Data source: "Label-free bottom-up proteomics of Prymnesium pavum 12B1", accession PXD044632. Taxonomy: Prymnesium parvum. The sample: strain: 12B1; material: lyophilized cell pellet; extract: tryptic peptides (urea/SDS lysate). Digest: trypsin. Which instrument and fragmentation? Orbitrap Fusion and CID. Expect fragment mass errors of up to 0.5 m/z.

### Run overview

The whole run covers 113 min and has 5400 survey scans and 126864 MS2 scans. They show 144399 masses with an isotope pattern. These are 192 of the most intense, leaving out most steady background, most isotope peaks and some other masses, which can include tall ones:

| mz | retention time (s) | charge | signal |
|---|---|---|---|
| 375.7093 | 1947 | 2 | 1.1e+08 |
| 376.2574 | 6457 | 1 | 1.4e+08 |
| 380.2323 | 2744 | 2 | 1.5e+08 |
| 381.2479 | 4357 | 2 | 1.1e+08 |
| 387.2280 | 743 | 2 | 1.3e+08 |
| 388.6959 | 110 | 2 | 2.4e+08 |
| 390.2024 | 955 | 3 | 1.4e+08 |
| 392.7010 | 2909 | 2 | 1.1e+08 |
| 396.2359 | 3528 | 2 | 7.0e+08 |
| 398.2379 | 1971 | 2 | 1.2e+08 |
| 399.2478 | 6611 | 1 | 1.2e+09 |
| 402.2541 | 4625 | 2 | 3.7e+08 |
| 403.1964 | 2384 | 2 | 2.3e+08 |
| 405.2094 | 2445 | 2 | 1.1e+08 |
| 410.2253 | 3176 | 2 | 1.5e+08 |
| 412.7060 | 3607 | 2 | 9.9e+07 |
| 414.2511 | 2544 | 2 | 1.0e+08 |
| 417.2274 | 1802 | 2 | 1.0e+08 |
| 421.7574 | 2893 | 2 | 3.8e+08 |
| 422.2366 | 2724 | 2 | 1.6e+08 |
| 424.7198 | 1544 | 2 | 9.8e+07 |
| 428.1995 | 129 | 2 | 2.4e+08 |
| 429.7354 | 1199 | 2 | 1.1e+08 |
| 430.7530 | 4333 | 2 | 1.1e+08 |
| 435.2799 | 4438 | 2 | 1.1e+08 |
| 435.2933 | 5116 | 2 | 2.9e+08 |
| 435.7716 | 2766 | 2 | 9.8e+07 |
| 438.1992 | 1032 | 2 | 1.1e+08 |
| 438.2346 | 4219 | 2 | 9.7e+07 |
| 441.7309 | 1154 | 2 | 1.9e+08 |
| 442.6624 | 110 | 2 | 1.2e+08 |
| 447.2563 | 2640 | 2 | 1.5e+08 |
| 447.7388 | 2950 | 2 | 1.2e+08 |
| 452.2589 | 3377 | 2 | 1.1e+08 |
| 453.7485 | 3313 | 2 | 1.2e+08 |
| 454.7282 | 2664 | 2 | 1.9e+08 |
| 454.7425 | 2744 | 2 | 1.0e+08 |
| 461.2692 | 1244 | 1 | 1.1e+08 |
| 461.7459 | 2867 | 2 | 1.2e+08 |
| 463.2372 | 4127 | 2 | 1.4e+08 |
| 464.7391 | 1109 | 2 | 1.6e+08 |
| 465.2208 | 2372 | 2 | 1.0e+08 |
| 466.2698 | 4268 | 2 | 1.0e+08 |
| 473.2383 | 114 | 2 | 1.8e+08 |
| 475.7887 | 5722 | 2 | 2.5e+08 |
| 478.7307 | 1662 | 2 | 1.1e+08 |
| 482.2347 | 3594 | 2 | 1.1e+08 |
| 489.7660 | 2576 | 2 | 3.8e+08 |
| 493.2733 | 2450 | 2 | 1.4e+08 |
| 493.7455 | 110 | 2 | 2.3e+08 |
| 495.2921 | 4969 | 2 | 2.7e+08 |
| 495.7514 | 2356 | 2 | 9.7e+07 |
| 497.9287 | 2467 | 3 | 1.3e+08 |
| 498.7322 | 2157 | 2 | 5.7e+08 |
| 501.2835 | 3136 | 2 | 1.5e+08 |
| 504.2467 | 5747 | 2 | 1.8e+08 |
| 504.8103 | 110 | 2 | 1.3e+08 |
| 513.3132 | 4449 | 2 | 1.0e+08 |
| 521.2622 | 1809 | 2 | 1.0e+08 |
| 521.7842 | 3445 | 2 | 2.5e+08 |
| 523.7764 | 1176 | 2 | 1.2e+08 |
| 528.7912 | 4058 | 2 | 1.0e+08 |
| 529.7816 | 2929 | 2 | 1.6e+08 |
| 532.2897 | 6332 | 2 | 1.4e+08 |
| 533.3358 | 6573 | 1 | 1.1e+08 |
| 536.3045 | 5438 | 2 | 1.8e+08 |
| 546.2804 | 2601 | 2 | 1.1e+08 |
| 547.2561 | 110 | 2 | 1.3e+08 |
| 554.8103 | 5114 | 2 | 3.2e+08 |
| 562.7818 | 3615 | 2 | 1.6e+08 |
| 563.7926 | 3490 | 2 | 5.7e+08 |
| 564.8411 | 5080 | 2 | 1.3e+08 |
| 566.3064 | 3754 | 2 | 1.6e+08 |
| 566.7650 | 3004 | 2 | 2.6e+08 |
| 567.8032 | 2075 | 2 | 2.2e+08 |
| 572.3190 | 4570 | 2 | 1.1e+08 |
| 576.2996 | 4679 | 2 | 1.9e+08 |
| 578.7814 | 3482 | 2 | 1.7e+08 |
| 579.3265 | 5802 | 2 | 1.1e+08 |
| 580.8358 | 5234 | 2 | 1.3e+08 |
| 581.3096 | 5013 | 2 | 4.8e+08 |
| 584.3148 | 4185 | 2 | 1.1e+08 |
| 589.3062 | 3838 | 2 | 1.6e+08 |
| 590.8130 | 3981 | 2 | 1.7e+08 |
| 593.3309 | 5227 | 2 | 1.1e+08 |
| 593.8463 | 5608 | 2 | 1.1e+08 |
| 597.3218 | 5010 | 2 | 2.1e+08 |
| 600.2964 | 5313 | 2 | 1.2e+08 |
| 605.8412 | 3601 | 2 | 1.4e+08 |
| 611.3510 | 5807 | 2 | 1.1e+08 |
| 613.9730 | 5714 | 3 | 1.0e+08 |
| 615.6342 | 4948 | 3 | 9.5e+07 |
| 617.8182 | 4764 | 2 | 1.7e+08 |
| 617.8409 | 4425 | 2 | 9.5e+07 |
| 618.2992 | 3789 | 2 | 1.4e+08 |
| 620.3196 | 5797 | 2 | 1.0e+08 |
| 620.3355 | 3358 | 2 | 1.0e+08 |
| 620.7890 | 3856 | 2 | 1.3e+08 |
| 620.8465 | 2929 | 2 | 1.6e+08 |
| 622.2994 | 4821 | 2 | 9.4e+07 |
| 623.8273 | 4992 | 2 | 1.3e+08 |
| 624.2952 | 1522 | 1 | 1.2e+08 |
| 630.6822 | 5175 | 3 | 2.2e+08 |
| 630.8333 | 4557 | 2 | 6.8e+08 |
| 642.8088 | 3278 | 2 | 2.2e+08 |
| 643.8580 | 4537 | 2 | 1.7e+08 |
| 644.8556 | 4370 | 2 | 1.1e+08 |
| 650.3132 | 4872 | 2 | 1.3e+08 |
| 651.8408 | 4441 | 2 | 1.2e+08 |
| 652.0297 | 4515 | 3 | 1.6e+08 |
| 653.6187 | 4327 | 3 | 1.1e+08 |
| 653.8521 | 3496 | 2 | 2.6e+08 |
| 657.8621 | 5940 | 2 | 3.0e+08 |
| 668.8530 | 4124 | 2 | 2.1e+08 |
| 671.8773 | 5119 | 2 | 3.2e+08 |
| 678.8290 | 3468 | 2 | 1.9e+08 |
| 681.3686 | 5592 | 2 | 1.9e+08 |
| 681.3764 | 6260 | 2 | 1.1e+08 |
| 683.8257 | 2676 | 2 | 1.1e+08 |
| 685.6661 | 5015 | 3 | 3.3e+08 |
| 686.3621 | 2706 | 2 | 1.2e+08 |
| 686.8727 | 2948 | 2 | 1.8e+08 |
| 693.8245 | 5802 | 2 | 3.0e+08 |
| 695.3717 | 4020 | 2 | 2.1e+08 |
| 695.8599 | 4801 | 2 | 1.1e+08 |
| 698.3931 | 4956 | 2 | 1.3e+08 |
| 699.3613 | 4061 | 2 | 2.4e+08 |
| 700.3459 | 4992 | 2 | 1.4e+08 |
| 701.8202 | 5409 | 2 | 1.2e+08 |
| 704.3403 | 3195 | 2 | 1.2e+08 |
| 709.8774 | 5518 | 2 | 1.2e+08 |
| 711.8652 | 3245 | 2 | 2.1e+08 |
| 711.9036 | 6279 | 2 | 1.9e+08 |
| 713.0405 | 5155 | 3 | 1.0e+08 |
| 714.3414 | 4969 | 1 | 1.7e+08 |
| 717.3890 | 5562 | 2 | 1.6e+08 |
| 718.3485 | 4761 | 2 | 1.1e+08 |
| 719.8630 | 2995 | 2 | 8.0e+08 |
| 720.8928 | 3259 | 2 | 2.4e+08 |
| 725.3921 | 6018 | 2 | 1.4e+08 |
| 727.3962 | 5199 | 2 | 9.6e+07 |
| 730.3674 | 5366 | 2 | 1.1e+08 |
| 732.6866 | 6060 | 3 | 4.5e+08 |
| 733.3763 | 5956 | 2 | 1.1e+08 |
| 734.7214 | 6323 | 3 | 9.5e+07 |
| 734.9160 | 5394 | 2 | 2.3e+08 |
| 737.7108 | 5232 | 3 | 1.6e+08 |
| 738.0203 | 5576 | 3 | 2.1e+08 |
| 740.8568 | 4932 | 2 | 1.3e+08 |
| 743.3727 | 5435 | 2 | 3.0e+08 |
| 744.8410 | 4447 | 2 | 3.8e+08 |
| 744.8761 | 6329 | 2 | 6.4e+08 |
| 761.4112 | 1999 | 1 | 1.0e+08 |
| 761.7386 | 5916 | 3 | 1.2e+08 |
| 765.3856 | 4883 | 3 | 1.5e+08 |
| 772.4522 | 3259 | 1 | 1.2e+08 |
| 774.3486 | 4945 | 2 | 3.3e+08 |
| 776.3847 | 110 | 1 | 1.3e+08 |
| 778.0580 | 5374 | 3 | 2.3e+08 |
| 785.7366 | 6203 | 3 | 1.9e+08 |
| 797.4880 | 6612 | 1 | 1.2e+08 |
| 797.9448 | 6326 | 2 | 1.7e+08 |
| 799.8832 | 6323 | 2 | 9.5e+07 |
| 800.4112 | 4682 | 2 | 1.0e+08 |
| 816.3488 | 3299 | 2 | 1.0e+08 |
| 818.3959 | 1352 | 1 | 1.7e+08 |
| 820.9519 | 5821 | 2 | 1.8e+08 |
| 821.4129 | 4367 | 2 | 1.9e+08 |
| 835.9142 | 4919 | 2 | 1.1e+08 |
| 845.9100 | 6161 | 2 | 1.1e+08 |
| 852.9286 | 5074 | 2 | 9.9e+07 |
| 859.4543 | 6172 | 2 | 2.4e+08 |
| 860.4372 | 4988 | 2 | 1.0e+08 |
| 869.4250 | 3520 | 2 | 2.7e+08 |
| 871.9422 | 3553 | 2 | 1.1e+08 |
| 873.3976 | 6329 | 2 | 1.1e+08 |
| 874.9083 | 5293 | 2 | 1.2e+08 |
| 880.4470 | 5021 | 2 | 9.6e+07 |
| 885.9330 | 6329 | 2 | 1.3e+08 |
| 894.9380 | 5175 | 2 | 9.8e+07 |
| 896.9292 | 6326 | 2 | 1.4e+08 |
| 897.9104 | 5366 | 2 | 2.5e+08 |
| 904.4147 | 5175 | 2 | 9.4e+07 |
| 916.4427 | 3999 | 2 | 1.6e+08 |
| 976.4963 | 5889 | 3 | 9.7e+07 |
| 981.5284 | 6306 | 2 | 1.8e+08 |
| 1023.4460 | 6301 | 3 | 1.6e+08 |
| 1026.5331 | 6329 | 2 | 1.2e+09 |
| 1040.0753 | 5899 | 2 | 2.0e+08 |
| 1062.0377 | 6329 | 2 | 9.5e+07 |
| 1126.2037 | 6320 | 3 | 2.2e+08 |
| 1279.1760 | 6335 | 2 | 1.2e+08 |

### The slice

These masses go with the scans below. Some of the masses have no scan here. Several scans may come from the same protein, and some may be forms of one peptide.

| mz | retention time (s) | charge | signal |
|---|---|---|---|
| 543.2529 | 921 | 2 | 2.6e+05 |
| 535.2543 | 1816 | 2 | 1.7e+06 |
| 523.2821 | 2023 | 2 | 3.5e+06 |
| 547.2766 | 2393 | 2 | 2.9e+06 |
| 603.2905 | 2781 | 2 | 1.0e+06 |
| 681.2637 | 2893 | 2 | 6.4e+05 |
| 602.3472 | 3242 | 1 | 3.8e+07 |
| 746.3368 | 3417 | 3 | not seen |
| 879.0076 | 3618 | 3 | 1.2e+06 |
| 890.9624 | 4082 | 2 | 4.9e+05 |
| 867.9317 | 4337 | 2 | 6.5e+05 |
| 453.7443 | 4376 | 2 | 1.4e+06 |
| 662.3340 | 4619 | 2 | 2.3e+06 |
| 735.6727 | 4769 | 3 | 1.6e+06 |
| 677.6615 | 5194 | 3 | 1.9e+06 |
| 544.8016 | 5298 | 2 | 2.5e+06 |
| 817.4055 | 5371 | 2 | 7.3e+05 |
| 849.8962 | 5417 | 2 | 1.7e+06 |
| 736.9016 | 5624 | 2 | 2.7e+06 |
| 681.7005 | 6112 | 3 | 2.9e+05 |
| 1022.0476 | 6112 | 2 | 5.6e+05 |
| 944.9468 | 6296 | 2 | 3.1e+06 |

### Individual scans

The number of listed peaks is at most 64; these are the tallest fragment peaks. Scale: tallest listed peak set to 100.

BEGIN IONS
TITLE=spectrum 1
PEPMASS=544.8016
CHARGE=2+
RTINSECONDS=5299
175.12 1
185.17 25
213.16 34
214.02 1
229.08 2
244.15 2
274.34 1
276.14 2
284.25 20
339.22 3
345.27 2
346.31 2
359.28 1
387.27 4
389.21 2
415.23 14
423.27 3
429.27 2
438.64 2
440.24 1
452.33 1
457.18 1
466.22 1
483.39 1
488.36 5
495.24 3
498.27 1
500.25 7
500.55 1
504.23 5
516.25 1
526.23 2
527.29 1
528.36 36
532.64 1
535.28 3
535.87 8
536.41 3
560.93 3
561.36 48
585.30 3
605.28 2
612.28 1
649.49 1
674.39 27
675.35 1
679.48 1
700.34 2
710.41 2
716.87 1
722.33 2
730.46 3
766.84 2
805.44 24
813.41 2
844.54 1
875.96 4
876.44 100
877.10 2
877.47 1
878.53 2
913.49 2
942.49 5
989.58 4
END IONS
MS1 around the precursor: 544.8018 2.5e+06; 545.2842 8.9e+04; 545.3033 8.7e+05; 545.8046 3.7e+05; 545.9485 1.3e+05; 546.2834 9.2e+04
Call: VLAMLGDLEK
Certainty: almost certain, 99%
Alternatives: nothing close
From: Acetyl-CoA carboxylase (AB1Y20_000719, A0AB34K683)
Assigned peaks: 185.17 a2 | 213.16 b2 | 284.25 b3 | 387.27 a4 | 389.21 y3 | 415.23 b4 | 438.64 y8++ | 495.24 y9++ | 500.25 a5 | 504.23 y4 | 528.36 b5 | 535.87 prec-H2O++ | 561.36 y5 | 585.30 b6 | 674.39 y6 | 675.35 y6 isotope | 805.44 y7 | 876.44 y8 | 942.49 b9 | 989.58 y9

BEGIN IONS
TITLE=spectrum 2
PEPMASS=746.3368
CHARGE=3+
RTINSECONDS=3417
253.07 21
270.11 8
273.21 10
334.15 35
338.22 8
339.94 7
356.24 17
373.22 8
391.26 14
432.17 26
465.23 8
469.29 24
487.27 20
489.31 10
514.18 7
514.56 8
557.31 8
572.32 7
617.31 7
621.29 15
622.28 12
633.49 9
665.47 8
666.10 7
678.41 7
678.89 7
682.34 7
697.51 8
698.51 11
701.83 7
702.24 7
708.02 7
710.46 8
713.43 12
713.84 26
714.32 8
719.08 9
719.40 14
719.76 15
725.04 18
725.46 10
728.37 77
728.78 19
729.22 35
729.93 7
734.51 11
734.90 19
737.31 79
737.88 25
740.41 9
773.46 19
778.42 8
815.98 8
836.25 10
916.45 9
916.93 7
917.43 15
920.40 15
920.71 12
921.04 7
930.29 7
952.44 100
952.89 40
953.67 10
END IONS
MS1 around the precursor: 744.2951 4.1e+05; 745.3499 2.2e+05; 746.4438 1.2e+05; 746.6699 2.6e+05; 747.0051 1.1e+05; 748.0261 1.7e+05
Call: WM(ox)SM(ox)NEANNVVRPEDVSAR
Certainty: almost certain, 99%
Alternatives: nothing close
From: Acetyl-CoA carboxylase (AB1Y20_000719, A0AB34K683)
Assigned peaks: 334.15 b2 | 432.17 y4 | 465.23 y8++ | 621.29 y11++ | 682.34 b5 | 713.84 y13++ | 740.41 prec-H2O+++ | 773.46 y7 | 778.42 y14++ | 952.44 y17++

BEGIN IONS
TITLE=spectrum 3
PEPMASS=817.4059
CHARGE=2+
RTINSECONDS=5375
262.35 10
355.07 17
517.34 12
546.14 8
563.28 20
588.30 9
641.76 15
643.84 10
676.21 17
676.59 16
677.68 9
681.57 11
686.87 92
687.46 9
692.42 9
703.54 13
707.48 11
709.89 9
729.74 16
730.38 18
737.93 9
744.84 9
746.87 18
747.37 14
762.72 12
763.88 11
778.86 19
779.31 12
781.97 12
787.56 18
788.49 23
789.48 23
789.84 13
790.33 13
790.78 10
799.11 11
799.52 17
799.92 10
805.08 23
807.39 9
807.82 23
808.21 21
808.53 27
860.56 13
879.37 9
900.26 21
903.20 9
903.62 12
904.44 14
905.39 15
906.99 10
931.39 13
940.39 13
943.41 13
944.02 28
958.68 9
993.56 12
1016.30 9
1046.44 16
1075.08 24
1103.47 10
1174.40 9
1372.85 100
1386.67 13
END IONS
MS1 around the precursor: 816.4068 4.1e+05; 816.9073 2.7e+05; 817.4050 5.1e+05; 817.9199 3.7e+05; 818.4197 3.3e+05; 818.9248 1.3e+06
Call: TC(cam)PTQDALASLVETK
Certainty: almost certain, 99%
Alternatives: nothing close
From: Acetyl-CoA carboxylase (AB1Y20_000719, A0AB34K683)
Assigned peaks: 588.30 b5 | 676.21 y6 | 686.87 y13++ | 730.38 y7-NH3 | 747.37 y7 | 808.53 prec-H2O++ | 860.56 y8 | 931.39 y9 | 940.39 b9-H2O | 1046.44 y10 | 1372.85 y13 | 1386.67 b13

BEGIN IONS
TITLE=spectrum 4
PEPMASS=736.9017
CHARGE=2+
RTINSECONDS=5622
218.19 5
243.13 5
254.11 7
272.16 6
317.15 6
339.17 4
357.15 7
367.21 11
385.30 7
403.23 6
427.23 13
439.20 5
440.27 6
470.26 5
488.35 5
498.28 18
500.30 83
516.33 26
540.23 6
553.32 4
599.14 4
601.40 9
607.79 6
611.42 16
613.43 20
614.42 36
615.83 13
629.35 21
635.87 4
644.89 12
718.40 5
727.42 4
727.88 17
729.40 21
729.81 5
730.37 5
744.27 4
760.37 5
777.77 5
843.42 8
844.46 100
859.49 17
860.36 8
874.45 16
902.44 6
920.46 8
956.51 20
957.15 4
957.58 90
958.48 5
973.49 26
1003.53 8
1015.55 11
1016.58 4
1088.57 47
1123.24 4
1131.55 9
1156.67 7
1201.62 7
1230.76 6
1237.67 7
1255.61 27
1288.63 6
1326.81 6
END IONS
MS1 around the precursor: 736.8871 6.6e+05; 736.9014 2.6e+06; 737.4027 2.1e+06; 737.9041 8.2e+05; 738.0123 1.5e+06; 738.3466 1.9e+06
Call: LASLMLDDPSLVAK
Certainty: almost certain, 99%
Alternatives: nothing close
From: Acetyl-CoA carboxylase (AB1Y20_000719, A0AB34K683)
Assigned peaks: 218.19 y2 | 254.11 b3-H2O | 272.16 b3 | 317.15 y3 | 367.21 b4-H2O | 385.30 b4 | 488.35 a5 | 498.28 b5-H2O | 500.30 y5-NH3 | 516.33 b5 | 601.40 a6 or y11++ | 611.42 b6-H2O | 614.42 y6 | 629.35 b6 | 644.89 y12++ | 727.88 prec-H2O++ | 729.40 y7 | 744.27 b7 | 844.46 y8 | 859.49 b8 | 860.36 b8 isotope | 956.51 b9 | 957.58 y9 | 958.48 y9 isotope | 1015.55 a10 | 1088.57 y10 | 1156.67 b11 | 1201.62 y11 | 1237.67 b12-H2O | 1255.61 b12 | 1288.63 y12 | 1326.81 b13

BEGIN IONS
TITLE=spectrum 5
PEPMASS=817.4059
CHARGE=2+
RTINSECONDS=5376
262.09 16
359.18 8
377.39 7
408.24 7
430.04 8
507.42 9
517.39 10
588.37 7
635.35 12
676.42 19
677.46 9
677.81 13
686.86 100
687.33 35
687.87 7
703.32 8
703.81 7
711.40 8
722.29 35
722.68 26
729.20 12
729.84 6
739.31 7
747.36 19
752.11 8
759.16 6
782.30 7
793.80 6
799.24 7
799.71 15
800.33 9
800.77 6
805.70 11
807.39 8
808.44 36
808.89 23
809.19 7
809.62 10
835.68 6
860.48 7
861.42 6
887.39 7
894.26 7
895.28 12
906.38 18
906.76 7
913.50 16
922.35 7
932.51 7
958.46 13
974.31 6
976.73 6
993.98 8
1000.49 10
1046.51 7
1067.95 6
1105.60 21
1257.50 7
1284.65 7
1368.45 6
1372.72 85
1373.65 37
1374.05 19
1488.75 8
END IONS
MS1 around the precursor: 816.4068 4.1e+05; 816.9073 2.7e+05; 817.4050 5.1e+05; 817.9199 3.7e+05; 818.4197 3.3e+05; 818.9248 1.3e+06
Same precursor as scan 3 and at about the same time. Recurring here: that scan's y6, y7, y8, y10, y13 and y13++.
Call: TC(cam)PTQDALASLVETK
Certainty: almost certain, 99%
Alternatives: nothing close
From: Acetyl-CoA carboxylase (AB1Y20_000719, A0AB34K683)
Assigned peaks: 262.09 b2 | 377.39 y3 | 676.42 y6 | 677.46 y6 isotope | 686.86 y13++ | 703.32 b6 | 747.36 y7 | 808.44 prec-H2O++ | 860.48 y8 | 887.39 b8 | 913.50 y9-H2O | 958.46 b9 | 1046.51 y10 | 1257.50 b12 | 1372.72 y13 | 1373.65 y13 isotope

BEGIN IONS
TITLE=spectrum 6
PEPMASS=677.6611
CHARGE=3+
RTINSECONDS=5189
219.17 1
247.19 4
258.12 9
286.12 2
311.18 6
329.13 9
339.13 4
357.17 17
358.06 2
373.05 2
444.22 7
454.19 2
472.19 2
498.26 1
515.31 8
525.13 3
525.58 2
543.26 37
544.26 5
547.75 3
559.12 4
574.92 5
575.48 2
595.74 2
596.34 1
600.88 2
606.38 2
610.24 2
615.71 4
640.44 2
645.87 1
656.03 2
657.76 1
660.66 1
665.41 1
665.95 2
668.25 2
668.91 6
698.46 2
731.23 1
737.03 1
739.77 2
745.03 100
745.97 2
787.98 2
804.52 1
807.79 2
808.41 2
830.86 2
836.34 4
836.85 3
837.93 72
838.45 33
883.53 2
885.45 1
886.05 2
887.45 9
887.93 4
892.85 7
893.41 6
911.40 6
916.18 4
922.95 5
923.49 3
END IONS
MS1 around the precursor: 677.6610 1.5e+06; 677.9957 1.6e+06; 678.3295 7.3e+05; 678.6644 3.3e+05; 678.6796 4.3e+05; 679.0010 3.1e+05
Call: ADAVWPGWGHASENPALPR
Certainty: almost certain, 99%
Alternatives: nothing close
From: Acetyl-CoA carboxylase (AB1Y20_000719, A0AB34K683)
Assigned peaks: 258.12 b3 | 329.13 a4 | 339.13 b4-H2O | 357.17 b4 | 358.06 b4 isotope | 543.26 b5 | 544.26 b5 isotope | 640.44 b6 | 739.77 b14++ | 745.03 y14++ | 837.93 y15++ | 887.45 y16++ | 922.95 y17++

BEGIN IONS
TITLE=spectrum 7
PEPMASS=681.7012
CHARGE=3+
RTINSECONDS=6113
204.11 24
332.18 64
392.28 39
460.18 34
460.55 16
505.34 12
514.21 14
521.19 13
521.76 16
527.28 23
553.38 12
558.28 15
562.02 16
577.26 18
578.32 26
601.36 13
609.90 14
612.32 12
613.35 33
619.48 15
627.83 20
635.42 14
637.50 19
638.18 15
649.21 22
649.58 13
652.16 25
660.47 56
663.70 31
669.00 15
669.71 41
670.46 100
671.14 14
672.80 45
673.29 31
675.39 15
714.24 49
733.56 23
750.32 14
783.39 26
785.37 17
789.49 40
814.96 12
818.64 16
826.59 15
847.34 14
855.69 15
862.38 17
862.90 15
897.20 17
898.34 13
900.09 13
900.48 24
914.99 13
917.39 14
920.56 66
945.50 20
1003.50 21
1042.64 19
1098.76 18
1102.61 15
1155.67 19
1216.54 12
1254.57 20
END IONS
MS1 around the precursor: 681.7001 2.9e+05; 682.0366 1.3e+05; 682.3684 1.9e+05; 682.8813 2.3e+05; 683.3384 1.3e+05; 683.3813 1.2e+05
Call: ITSIVGVEEGLGVESLQGAGK
Certainty: almost certain, 99%
Alternatives: nothing close
From: Acetyl-CoA carboxylase (AB1Y20_000719, A0AB34K683)
Assigned peaks: 204.11 y2 | 332.18 y4 | 460.18 y5 | 514.21 b5 | 553.38 b6-H2O | 558.28 y12++ | 578.32 b12++ | 627.83 b13++ | 660.47 y7 | 670.46 b7 | 783.39 b16-H2O++ | 789.49 y8 | 814.96 y17++ | 900.48 a9 | 914.99 y19++ | 920.56 b19++ | 945.50 y10 | 1155.67 b12 | 1254.57 b13

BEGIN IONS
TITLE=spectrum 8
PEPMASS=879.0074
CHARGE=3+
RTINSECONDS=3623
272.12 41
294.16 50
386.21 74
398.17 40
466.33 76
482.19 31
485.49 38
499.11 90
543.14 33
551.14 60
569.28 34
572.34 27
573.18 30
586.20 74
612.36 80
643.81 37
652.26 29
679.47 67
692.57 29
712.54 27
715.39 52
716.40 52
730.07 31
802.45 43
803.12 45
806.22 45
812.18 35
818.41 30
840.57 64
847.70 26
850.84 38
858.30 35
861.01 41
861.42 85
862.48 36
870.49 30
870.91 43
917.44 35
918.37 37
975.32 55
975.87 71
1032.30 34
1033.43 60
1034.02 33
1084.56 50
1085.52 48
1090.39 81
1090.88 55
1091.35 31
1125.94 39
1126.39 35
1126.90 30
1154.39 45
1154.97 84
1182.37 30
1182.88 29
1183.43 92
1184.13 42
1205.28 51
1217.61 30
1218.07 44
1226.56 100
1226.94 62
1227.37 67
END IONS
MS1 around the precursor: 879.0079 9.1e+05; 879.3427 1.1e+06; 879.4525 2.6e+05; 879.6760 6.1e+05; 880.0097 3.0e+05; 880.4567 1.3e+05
Call: SPSGGADDDDDGDESMDEEVLTHNK
Certainty: almost certain, 99%
Alternatives: nothing close
From: Acetyl-CoA carboxylase (AB1Y20_000719, A0AB34K683)
Assigned peaks: 272.12 b3 | 386.21 b5 | 398.17 y3 | 572.34 b7 | 612.36 y5 | 652.26 y11++ | 716.40 y12++ | 802.45 y14++ or b9 | 840.57 y7 | 917.44 y16++ | 1032.30 b11 or y18++ | 1084.56 y9 | 1182.37 y22++

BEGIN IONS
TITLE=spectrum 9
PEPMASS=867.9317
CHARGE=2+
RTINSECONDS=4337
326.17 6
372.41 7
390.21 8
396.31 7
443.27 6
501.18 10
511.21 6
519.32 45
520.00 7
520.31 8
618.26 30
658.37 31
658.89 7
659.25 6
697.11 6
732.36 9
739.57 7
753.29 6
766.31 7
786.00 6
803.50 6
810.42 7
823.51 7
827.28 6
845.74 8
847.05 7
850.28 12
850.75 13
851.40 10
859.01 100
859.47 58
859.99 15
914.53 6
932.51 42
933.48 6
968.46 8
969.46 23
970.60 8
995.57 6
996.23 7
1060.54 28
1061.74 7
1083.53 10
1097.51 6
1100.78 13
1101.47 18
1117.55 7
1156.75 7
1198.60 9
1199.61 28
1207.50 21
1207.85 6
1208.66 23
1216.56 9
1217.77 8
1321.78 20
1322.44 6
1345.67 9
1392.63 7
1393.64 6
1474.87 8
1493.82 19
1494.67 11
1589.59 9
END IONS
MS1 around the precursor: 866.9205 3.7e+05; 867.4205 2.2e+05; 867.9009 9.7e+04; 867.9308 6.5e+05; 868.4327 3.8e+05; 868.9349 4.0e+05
Call: QITANFQSNIVEENK
Certainty: almost certain, 99%
Alternatives: nothing close
From: Acetyl-CoA carboxylase (AB1Y20_000719, A0AB34K683)
Assigned peaks: 326.17 b3-NH3 | 390.21 y3 | 396.31 b4-H2O | 501.18 y4-H2O | 511.21 b5-NH3 | 519.32 y4 | 618.26 y5 | 658.37 b6-NH3 | 697.11 y12++ | 803.50 b7 | 859.01 prec-H2O++ | 914.53 y8-H2O | 932.51 y8 | 933.48 y8 isotope | 1060.54 y9 | 1117.55 b10 | 1198.60 b11-H2O | 1199.61 b11-NH3 | 1207.50 y10 | 1216.56 b11 | 1321.78 y11 | 1345.67 b12 | 1392.63 y12 | 1393.64 y12 isotope | 1474.87 b13 | 1493.82 y13 | 1494.67 y13 isotope

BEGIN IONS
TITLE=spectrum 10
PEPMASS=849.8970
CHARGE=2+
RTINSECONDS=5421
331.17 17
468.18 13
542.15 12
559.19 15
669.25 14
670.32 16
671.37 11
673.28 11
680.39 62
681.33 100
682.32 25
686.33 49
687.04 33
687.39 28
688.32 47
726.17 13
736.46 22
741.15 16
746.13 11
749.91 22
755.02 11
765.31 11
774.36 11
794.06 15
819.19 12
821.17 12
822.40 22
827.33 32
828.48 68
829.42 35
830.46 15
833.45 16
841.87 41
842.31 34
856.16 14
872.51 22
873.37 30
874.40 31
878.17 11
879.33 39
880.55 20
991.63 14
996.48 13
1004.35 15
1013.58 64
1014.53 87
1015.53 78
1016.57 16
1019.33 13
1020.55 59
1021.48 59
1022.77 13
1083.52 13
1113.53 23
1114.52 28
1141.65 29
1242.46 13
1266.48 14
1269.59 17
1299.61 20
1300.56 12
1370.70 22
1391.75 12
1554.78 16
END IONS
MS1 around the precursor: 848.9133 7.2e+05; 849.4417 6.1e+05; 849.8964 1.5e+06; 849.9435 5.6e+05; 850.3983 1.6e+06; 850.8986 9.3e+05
Call: AMQAGQVWFPDSAYK
Certainty: highly likely, 90%
Alternatives: nothing close
From: Acetyl-CoA carboxylase (AB1Y20_000719, A0AB34K683)
Assigned peaks: 331.17 b3 | 468.18 y4 | 559.19 a6 | 669.25 b7-NH3 | 680.39 y6 | 686.33 b7 | 827.33 y7 | 841.87 prec-NH3++ | 872.51 b8 | 996.48 y8-NH3 | 1013.58 y8 | 1019.33 b9

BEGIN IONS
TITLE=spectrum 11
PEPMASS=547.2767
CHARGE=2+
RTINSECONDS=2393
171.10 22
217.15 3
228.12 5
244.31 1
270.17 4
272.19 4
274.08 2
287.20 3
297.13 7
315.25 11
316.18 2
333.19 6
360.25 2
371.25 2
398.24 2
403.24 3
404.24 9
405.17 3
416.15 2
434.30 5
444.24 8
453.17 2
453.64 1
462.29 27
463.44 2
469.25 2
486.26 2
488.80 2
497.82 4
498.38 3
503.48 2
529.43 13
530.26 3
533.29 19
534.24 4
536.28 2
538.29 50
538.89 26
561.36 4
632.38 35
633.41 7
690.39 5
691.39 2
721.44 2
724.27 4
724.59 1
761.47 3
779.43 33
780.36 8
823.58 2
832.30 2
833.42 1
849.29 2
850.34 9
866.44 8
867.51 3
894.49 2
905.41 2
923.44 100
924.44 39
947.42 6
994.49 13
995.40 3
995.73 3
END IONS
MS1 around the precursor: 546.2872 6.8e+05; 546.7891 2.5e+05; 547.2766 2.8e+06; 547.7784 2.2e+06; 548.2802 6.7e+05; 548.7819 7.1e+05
Call: VAGSFVEAGEK
Certainty: almost certain, 99%
Alternatives: nothing close
From: Acetyl-CoA carboxylase (AB1Y20_000719, A0AB34K683)
Assigned peaks: 171.10 b2 | 228.12 b3 | 287.20 a4 | 297.13 b4-H2O | 315.25 b4 | 333.19 y3 | 404.24 y4 | 405.17 y4 isotope | 444.24 b5-H2O | 462.29 b5 | 463.44 b5 isotope | 497.82 y10++ | 533.29 y5 | 534.24 y5 isotope | 538.29 prec-H2O++ | 561.36 b6 | 632.38 y6 | 633.41 y6 isotope | 690.39 b7 | 691.39 b7 isotope | 779.43 y7 | 780.36 y7 isotope | 866.44 y8 | 867.51 y8 isotope | 923.44 y9 | 924.44 y9 isotope | 947.42 b10 | 994.49 y10 | 995.40 y10 isotope

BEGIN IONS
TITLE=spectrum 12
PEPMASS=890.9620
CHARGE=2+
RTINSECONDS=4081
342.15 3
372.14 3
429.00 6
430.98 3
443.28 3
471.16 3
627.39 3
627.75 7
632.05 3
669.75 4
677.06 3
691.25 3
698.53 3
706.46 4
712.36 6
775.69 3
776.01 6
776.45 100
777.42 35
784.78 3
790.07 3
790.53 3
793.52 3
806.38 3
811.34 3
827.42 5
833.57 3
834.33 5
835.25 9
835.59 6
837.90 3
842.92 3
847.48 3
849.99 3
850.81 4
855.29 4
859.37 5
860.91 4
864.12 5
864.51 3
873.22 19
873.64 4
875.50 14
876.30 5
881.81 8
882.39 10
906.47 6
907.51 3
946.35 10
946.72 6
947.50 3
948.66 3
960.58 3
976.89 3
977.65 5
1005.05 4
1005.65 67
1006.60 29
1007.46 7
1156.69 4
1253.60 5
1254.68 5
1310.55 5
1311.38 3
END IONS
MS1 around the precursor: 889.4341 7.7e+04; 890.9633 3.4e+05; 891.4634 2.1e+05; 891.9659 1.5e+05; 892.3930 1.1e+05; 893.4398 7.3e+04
Call: IVEEGPPIAVPQQTM(ox)R
Certainty: almost certain, 99%
Alternatives: nothing close
From: Acetyl-CoA carboxylase (AB1Y20_000719, A0AB34K683)
Assigned peaks: 342.15 b3 | 443.28 a4 | 471.16 b4 | 776.45 y6 | 777.42 y6 isotope | 835.25 b8 | 875.50 y7 | 876.30 y7 isotope | 906.47 b9 | 907.51 b9 isotope | 946.35 y8 | 1005.65 b10 | 1006.60 b10 isotope | 1156.69 y10 | 1253.60 y11 | 1254.68 y11 isotope | 1310.55 y12 | 1311.38 y12 isotope

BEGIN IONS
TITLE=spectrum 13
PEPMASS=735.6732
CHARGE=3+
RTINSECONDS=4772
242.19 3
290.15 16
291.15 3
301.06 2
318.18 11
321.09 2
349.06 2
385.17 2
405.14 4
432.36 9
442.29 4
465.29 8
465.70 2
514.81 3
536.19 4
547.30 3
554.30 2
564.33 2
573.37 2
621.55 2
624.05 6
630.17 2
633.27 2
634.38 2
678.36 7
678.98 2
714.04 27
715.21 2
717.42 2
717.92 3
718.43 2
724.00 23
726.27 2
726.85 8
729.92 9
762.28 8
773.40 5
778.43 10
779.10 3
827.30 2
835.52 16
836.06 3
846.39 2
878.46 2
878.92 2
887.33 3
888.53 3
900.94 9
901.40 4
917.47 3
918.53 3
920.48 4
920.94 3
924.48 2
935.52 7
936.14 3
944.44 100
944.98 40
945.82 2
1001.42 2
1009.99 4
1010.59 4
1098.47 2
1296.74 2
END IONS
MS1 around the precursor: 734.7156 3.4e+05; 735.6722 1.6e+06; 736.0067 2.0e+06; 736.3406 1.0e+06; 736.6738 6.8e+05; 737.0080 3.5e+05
Against scan 2, the neutral mass is about 31.99 Da lighter. The peaks in common include that scan's y4, y7, y8++, y11++, y13++ and y14++.
Call: WMSMNEANNVVRPEDVSAR
Certainty: almost certain, 99%
Alternatives: nothing close
From: Acetyl-CoA carboxylase (AB1Y20_000719, A0AB34K683)
Assigned peaks: 290.15 a2 | 318.18 b2 | 405.14 b3 | 432.36 y4 | 465.29 y8++ | 514.81 y9++ | 536.19 b4 | 547.30 y5 | 621.55 y11++ | 633.27 b5-NH3 | 678.36 y12++ | 714.04 y13++ | 729.92 prec-H2O+++ | 762.28 b6-NH3 | 773.40 y7 | 778.43 y14++ | 835.52 y15++ | 887.33 b15++ | 900.94 y16++ | 935.52 y17-H2O++ | 944.44 y17++ | 1009.99 y18++

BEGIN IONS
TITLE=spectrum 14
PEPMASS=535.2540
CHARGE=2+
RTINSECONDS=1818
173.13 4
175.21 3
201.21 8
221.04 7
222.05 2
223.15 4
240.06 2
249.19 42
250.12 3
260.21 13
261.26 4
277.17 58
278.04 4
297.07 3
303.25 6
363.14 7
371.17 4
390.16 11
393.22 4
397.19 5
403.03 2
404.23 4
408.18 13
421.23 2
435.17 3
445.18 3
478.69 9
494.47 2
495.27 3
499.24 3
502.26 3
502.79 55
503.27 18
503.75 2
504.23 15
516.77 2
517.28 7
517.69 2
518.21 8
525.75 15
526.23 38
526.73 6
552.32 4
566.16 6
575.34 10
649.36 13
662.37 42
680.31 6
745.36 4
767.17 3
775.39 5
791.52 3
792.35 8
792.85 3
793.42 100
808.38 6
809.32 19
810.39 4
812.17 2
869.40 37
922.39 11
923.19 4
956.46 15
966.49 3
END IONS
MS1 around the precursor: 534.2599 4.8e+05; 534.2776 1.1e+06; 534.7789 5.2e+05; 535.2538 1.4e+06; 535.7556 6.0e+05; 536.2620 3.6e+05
Call: IYMSANSGAR
Certainty: almost certain, 99%
Alternatives: nothing close
From: Acetyl-CoA carboxylase (AB1Y20_000719, A0AB34K683)
Assigned peaks: 175.21 y1 | 249.19 a2 | 277.17 b2 | 303.25 y3 | 390.16 y4 or b3-H2O | 397.19 y8++ | 408.18 b3 | 478.69 y9++ | 495.27 b4 | 504.23 y5 | 526.23 prec-H2O++ | 575.34 y6 | 662.37 y7 | 680.31 b6 | 775.39 y8-H2O | 793.42 y8 | 956.46 y9

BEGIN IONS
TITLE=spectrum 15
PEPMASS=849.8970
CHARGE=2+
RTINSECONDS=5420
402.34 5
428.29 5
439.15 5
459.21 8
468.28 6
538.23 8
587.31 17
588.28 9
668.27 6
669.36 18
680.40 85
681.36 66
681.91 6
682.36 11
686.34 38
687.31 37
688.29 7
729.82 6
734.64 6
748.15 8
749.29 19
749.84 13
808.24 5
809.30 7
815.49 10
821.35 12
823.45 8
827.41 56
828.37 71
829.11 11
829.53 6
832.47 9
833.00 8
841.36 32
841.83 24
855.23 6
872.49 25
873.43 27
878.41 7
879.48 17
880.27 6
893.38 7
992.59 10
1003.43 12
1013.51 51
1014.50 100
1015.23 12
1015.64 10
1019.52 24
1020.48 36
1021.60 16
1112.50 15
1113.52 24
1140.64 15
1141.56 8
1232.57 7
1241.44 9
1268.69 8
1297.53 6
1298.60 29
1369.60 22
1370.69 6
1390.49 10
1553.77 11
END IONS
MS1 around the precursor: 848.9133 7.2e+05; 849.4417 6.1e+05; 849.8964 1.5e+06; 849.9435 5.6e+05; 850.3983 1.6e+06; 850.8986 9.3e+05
The same precursor as scan 10 and at about the same time. Recurring here: that scan's b7, b8, b9, y4, y6, y7 and y8.
Call: AMQAGQVWFPDSAYK
Certainty: almost certain, 99%
Alternatives: nothing close
From: Acetyl-CoA carboxylase (AB1Y20_000719, A0AB34K683)
Assigned peaks: 402.34 b4 | 459.21 b5 | 468.28 y4 | 587.31 b6 | 588.28 b6 isotope | 668.27 b7-H2O | 669.36 b7-NH3 | 680.40 y6 | 686.34 b7 | 809.30 y7-H2O | 827.41 y7 | 841.36 prec-H2O++ | 872.49 b8 | 1013.51 y8 | 1019.52 b9 | 1112.50 y9 | 1297.53 y11

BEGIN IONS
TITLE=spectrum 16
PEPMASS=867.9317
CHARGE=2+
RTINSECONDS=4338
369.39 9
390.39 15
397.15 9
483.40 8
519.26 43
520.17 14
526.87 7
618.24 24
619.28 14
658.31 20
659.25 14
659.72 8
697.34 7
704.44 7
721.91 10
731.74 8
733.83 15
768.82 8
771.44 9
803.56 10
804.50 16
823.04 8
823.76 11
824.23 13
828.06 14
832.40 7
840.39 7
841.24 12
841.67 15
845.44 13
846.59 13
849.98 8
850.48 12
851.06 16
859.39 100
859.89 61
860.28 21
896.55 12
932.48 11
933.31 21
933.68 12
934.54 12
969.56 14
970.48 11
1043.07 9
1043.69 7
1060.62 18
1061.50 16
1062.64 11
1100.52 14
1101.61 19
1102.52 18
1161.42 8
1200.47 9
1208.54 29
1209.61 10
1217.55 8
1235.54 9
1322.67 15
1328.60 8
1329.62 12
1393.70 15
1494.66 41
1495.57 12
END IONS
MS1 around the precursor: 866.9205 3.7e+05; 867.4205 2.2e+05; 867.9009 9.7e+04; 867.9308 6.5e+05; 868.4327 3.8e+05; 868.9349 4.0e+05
The same precursor as scan 9 and at about the same time. The peaks in common include scan 9's b7, y3, y4, y5, y8, y9 and y12++.
Call: QITANFQSNIVEENK
Certainty: almost certain, 99%
Alternatives: nothing close
From: Acetyl-CoA carboxylase (AB1Y20_000719, A0AB34K683)
Assigned peaks: 390.39 y3 | 397.15 b4-NH3 | 519.26 y4 | 520.17 y4 isotope | 618.24 y5 | 658.31 b6-NH3 | 697.34 y12++ | 803.56 b7 | 845.44 y7 | 859.39 prec-H2O++ | 859.89 prec-NH3++ | 932.48 y8 | 1043.69 y9-NH3 | 1060.62 y9 | 1100.52 b10-NH3 | 1328.60 b12-NH3

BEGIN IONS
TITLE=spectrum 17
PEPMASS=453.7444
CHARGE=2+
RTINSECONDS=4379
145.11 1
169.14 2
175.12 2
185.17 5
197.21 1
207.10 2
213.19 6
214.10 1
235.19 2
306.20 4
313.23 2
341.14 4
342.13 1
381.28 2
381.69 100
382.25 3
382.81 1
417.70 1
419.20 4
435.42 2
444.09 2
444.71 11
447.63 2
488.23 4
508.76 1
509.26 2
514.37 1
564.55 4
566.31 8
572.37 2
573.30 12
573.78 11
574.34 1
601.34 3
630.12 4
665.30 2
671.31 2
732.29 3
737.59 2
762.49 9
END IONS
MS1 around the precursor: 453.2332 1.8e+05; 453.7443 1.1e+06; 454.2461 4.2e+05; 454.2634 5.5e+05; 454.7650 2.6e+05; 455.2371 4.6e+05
Call: GSPVFLMR
Certainty: almost certain, 99%
Alternatives: nothing close
From: Acetyl-CoA carboxylase (AB1Y20_000719, A0AB34K683)
Assigned peaks: 175.12 y1 | 306.20 y2 | 341.14 b4 | 381.69 y6++ | 419.20 y3 | 444.71 prec-H2O++ | 488.23 b5 | 566.31 y4 | 573.30 a6 | 601.34 b6 | 732.29 b7 | 762.49 y6

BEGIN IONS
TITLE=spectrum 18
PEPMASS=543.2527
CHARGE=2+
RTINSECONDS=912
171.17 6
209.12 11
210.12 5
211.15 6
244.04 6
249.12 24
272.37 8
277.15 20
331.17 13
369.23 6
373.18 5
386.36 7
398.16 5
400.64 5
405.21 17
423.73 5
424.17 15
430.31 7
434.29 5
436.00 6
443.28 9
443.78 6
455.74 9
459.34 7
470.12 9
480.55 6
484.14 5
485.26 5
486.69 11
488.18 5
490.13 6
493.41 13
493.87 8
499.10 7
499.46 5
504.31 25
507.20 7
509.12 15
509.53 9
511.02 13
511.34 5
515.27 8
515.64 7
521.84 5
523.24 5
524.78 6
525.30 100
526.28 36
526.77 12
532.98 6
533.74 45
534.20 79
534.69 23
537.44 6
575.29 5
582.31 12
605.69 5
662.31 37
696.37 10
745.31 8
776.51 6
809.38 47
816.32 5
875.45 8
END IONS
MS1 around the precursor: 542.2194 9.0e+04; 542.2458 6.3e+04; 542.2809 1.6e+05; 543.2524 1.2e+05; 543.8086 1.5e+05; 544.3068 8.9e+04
Relative to scan 14, this peptide measures about 16.00 Da heavier. Shared peaks include that scan's b2, y5, y6 and y7. Shifted by that mass, divided by the ion's charge: scan 14's b3 to 424.17, b4 to 511.34, b6 to 696.37, y8 to 809.38, y8++ to 405.21.
Call: IYM(ox)SANSGAR
Certainty: almost certain, 99%
Alternatives: nothing close
From: Acetyl-CoA carboxylase (AB1Y20_000719, A0AB34K683)
Assigned peaks: 249.12 a2 | 277.15 b2 | 373.18 y4-NH3 | 405.21 y8++ | 424.17 b3 | 486.69 y9++ | 504.31 y5 | 511.34 b4 | 534.20 prec-H2O++ | 575.29 y6 | 582.31 b5 | 662.31 y7 | 696.37 b6 | 809.38 y8

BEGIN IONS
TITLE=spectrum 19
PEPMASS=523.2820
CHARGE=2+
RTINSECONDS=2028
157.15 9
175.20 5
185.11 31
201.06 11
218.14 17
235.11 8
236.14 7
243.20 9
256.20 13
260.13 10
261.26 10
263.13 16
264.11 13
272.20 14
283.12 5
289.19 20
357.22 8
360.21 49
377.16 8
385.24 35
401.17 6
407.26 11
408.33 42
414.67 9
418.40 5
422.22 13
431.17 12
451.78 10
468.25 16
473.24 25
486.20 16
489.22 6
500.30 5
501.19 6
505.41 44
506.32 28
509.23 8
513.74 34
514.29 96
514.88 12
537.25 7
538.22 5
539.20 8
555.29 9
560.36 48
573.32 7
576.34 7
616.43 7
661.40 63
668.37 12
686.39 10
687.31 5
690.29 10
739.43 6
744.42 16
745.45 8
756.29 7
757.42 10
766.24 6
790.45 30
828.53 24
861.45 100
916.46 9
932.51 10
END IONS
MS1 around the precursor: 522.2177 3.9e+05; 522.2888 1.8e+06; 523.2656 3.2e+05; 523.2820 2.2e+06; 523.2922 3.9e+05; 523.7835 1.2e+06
Call: IAAETSIANR
Certainty: almost certain, 99%
Alternatives: nothing close
From: Acetyl-CoA carboxylase (AB1Y20_000719, A0AB34K683)
Assigned peaks: 157.15 a2 or y1-H2O | 175.20 y1 | 185.11 b2 | 256.20 b3 | 272.20 y2-NH3 | 289.19 y2 | 357.22 a4 | 360.21 y3 | 385.24 b4 | 431.17 y8++ | 468.25 b5-H2O | 473.24 y4 | 486.20 b5 | 514.29 prec-H2O++ | 555.29 b6-H2O | 560.36 y5 | 573.32 b6 | 661.40 y6 | 668.37 b7-H2O | 686.39 b7 | 687.31 b7 isotope | 739.43 b8-H2O | 757.42 b8 | 790.45 y7 | 861.45 y8 | 932.51 y9

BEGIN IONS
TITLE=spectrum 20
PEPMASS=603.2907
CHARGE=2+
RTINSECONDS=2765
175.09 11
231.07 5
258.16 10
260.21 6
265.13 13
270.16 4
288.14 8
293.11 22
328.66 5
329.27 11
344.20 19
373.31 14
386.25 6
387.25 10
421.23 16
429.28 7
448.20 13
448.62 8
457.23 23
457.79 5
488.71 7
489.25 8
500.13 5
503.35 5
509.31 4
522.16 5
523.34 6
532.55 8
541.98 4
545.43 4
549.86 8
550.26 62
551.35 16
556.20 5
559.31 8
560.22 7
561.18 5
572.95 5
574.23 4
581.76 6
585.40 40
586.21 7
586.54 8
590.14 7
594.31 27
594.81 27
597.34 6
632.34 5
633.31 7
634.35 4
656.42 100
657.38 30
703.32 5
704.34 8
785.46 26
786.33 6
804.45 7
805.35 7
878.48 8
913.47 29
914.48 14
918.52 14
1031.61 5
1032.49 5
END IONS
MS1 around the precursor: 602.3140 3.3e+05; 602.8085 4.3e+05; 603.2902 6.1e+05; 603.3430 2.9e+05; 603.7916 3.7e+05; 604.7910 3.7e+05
Call: YEQEPGDVIR
Certainty: almost certain, 99%
Alternatives: nothing close
From: Acetyl-CoA carboxylase (AB1Y20_000719, A0AB34K683)
Assigned peaks: 175.09 y1 | 265.13 a2 | 270.16 y2-H2O | 288.14 y2 | 293.11 b2 | 387.25 y3 | 421.23 b3 | 457.23 y8++ | 550.26 b4 | 551.35 b4 isotope | 559.31 y5 | 594.31 prec-H2O++ | 656.42 y6 | 657.38 y6 isotope | 704.34 b6 | 785.46 y7 | 786.33 y7 isotope | 913.47 y8 | 914.48 y8 isotope | 918.52 b8 | 1031.61 b9

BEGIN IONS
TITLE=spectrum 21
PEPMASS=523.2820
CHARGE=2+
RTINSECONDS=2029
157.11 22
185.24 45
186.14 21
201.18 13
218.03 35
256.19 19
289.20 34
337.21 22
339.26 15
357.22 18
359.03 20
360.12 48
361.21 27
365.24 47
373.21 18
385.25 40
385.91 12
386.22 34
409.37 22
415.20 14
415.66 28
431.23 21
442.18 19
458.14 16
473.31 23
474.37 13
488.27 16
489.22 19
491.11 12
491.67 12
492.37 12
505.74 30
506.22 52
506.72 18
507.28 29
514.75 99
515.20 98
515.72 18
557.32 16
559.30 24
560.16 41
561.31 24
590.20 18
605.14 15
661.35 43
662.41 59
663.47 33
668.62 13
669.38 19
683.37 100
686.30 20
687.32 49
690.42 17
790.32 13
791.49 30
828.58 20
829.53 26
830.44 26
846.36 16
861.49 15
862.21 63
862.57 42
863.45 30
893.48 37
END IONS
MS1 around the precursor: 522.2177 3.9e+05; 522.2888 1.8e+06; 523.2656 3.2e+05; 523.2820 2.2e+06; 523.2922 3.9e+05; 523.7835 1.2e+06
The same precursor as scan 19 and at about the same time. The peaks in common include scan 19's y2, y3, y4, y5, y6, y7, y8 and y8++.
Call: IAAETSIANR
Certainty: almost certain, 99%
Alternatives: nothing close
From: Acetyl-CoA carboxylase (AB1Y20_000719, A0AB34K683)
Assigned peaks: 157.11 a2 or y1-H2O | 185.24 b2 | 256.19 b3 | 289.20 y2 | 357.22 a4 | 360.12 y3 | 385.25 b4 | 431.23 y8++ | 473.31 y4 | 560.16 y5 | 661.35 y6 | 686.30 b7 | 790.32 y7 | 861.49 y8

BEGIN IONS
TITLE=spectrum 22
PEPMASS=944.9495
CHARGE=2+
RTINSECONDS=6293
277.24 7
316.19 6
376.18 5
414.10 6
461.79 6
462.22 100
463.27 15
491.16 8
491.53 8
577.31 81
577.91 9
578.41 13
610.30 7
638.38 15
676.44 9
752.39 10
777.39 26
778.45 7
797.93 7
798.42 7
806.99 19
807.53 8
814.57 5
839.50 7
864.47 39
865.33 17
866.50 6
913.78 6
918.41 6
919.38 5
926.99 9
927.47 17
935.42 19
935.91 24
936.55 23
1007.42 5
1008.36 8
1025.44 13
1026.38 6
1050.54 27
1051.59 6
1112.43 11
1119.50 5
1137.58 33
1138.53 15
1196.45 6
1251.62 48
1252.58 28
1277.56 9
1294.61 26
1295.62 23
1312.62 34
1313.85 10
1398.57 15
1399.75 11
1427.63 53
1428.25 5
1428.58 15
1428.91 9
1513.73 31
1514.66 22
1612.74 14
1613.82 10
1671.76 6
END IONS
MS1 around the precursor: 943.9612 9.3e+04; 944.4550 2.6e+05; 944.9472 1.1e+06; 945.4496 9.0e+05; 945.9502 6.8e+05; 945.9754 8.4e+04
Call: YIVDFNSDASTVDPFAK
Certainty: almost certain, 99%
Alternatives: nothing close
From: Acetyl-CoA carboxylase (AB1Y20_000719, A0AB34K683)
Assigned peaks: 277.24 b2 | 376.18 b3 | 462.22 y4 | 491.16 b4 | 577.31 y5 | 610.30 a5 | 638.38 b5 | 676.44 y6 | 752.39 b6 | 777.39 y7 | 778.45 y7 isotope | 797.93 y15-H2O++ | 806.99 y15++ | 839.50 b7 | 864.47 y8 | 865.33 y8 isotope | 918.41 y9-NH3 | 935.42 y9 | 935.91 prec-H2O++ | 1007.42 b9-H2O | 1008.36 b9-NH3 | 1025.44 b9 | 1026.38 b9 isotope | 1050.54 y10 | 1051.59 y10 isotope | 1112.43 b10 | 1119.50 y11-H2O | 1137.58 y11 | 1138.53 y11 isotope | 1196.45 b11-NH3 | 1251.62 y12 | 1252.58 y12 isotope | 1294.61 b12-H2O | 1312.62 b12 | 1398.57 y13 | 1399.75 y13 isotope | 1427.63 b13 | 1513.73 y14 | 1514.66 y14 isotope | 1612.74 y15 | 1613.82 y15 isotope | 1671.76 b15

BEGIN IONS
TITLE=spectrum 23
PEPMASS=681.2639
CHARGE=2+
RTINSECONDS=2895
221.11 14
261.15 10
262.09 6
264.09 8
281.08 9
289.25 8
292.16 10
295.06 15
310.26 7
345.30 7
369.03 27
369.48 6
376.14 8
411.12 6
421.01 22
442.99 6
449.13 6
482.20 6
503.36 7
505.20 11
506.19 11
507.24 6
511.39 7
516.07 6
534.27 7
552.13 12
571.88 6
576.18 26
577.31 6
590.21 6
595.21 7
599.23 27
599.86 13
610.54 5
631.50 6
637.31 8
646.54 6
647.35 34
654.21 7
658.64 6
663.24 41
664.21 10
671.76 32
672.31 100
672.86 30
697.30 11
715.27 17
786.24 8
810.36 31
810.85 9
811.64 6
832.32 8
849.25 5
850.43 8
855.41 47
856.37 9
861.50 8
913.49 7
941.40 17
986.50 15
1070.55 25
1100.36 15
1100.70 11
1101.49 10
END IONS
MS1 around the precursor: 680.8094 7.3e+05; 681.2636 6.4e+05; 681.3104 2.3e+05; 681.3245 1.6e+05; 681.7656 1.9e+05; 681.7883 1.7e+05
Call: C(cam)MEMYAAENSR
Certainty: almost certain, 99%
Alternatives: nothing close
From: Acetyl-CoA carboxylase (AB1Y20_000719, A0AB34K683)
Assigned peaks: 264.09 a2 | 292.16 b2 | 376.14 y3 | 421.01 b3 | 505.20 y4 | 534.27 b4-H2O | 552.13 b4 | 576.18 y5 | 577.31 y5 isotope | 647.35 y6 | 672.31 prec-H2O++ | 697.30 b5-H2O | 715.27 b5 | 786.24 b6 | 810.36 y7 | 941.40 y8 | 986.50 b8 | 1070.55 y9 | 1100.36 b9

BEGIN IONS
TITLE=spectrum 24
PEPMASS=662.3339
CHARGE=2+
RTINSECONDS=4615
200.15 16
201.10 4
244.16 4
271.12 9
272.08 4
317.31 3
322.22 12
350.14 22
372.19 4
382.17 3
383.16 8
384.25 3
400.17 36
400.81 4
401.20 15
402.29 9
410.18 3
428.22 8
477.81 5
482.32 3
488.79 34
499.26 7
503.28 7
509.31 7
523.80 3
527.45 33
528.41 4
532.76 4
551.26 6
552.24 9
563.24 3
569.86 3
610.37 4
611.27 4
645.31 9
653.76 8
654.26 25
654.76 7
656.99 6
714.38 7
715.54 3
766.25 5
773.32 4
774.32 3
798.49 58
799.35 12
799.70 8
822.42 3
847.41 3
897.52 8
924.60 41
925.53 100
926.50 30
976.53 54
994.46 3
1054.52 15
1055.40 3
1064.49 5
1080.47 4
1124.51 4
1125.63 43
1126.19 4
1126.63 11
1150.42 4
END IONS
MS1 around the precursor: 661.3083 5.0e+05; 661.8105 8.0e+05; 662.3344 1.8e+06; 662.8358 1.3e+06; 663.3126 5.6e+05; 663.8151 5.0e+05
Call: AQAEPLYSFAAR
Certainty: almost certain, 99%
Alternatives: nothing close
From: Acetyl-CoA carboxylase (AB1Y20_000719, A0AB34K683)
Assigned peaks: 200.15 b2 | 271.12 b3 | 317.31 y3 | 372.19 a4 | 382.17 b4-H2O | 383.16 b4-NH3 | 400.17 b4 | 527.45 y9++ | 551.26 y5 | 610.37 b6 | 654.26 prec-NH3++ | 714.38 y6 | 715.54 y6 isotope | 773.32 b7 | 924.60 y8 | 1124.51 y10

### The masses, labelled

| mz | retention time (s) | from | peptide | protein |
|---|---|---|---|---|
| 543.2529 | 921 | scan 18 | IYM(ox)SANSGAR | Acetyl-CoA carboxylase (A0AB34K683) |
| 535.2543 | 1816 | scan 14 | IYMSANSGAR | Acetyl-CoA carboxylase (A0AB34K683) |
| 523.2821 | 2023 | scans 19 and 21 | IAAETSIANR | Acetyl-CoA carboxylase (A0AB34K683) |
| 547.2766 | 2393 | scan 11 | VAGSFVEAGEK | Acetyl-CoA carboxylase (A0AB34K683) |
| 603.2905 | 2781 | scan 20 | YEQEPGDVIR | Acetyl-CoA carboxylase (A0AB34K683) |
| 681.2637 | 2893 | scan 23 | C(cam)MEMYAAENSR | Acetyl-CoA carboxylase (A0AB34K683) |
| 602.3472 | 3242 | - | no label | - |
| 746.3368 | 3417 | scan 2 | WM(ox)SM(ox)NEANNVVRPEDVSAR | Acetyl-CoA carboxylase (A0AB34K683) |
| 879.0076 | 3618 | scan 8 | SPSGGADDDDDGDESMDEEVLTHNK | Acetyl-CoA carboxylase (A0AB34K683) |
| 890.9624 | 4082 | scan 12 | IVEEGPPIAVPQQTM(ox)R | Acetyl-CoA carboxylase (A0AB34K683) |
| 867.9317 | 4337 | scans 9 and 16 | QITANFQSNIVEENK | Acetyl-CoA carboxylase (A0AB34K683) |
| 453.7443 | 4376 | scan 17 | GSPVFLMR | Acetyl-CoA carboxylase (A0AB34K683) |
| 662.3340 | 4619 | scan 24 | AQAEPLYSFAAR | Acetyl-CoA carboxylase (A0AB34K683) |
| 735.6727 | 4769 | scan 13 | WMSMNEANNVVRPEDVSAR | Acetyl-CoA carboxylase (A0AB34K683) |
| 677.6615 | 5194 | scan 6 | ADAVWPGWGHASENPALPR | Acetyl-CoA carboxylase (A0AB34K683) |
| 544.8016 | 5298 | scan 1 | VLAMLGDLEK | Acetyl-CoA carboxylase (A0AB34K683) |
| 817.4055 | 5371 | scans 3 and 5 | TC(cam)PTQDALASLVETK | Acetyl-CoA carboxylase (A0AB34K683) |
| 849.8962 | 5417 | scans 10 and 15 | AMQAGQVWFPDSAYK | Acetyl-CoA carboxylase (A0AB34K683) |
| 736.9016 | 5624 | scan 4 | LASLMLDDPSLVAK | Acetyl-CoA carboxylase (A0AB34K683) |
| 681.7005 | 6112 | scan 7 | ITSIVGVEEGLGVESLQGAGK | Acetyl-CoA carboxylase (A0AB34K683) |
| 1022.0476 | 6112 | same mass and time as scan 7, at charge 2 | ITSIVGVEEGLGVESLQGAGK | Acetyl-CoA carboxylase (A0AB34K683) |
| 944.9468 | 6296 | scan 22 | YIVDFNSDASTVDPFAK | Acetyl-CoA carboxylase (A0AB34K683) |

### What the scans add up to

- Scans 1, 2, 3, 4, 5, 6, 7, 8, 9, 10, 11, 12, 13, 14, 15, 16, 17, 18, 19, 20, 21, 22, 23 and 24: 18 peptides of Acetyl-CoA carboxylase (AB1Y20_000719, A0AB34K683). These scans cover residues 104-122, 239-246, 283-298, 379-395, 556-570, 626-635, 704-728, 851-862, 976-990, 1027-1036, 1588-1597, 1649-1704, 1897-1911, 1991-2001 and 2033-2051 of its 2154 residues.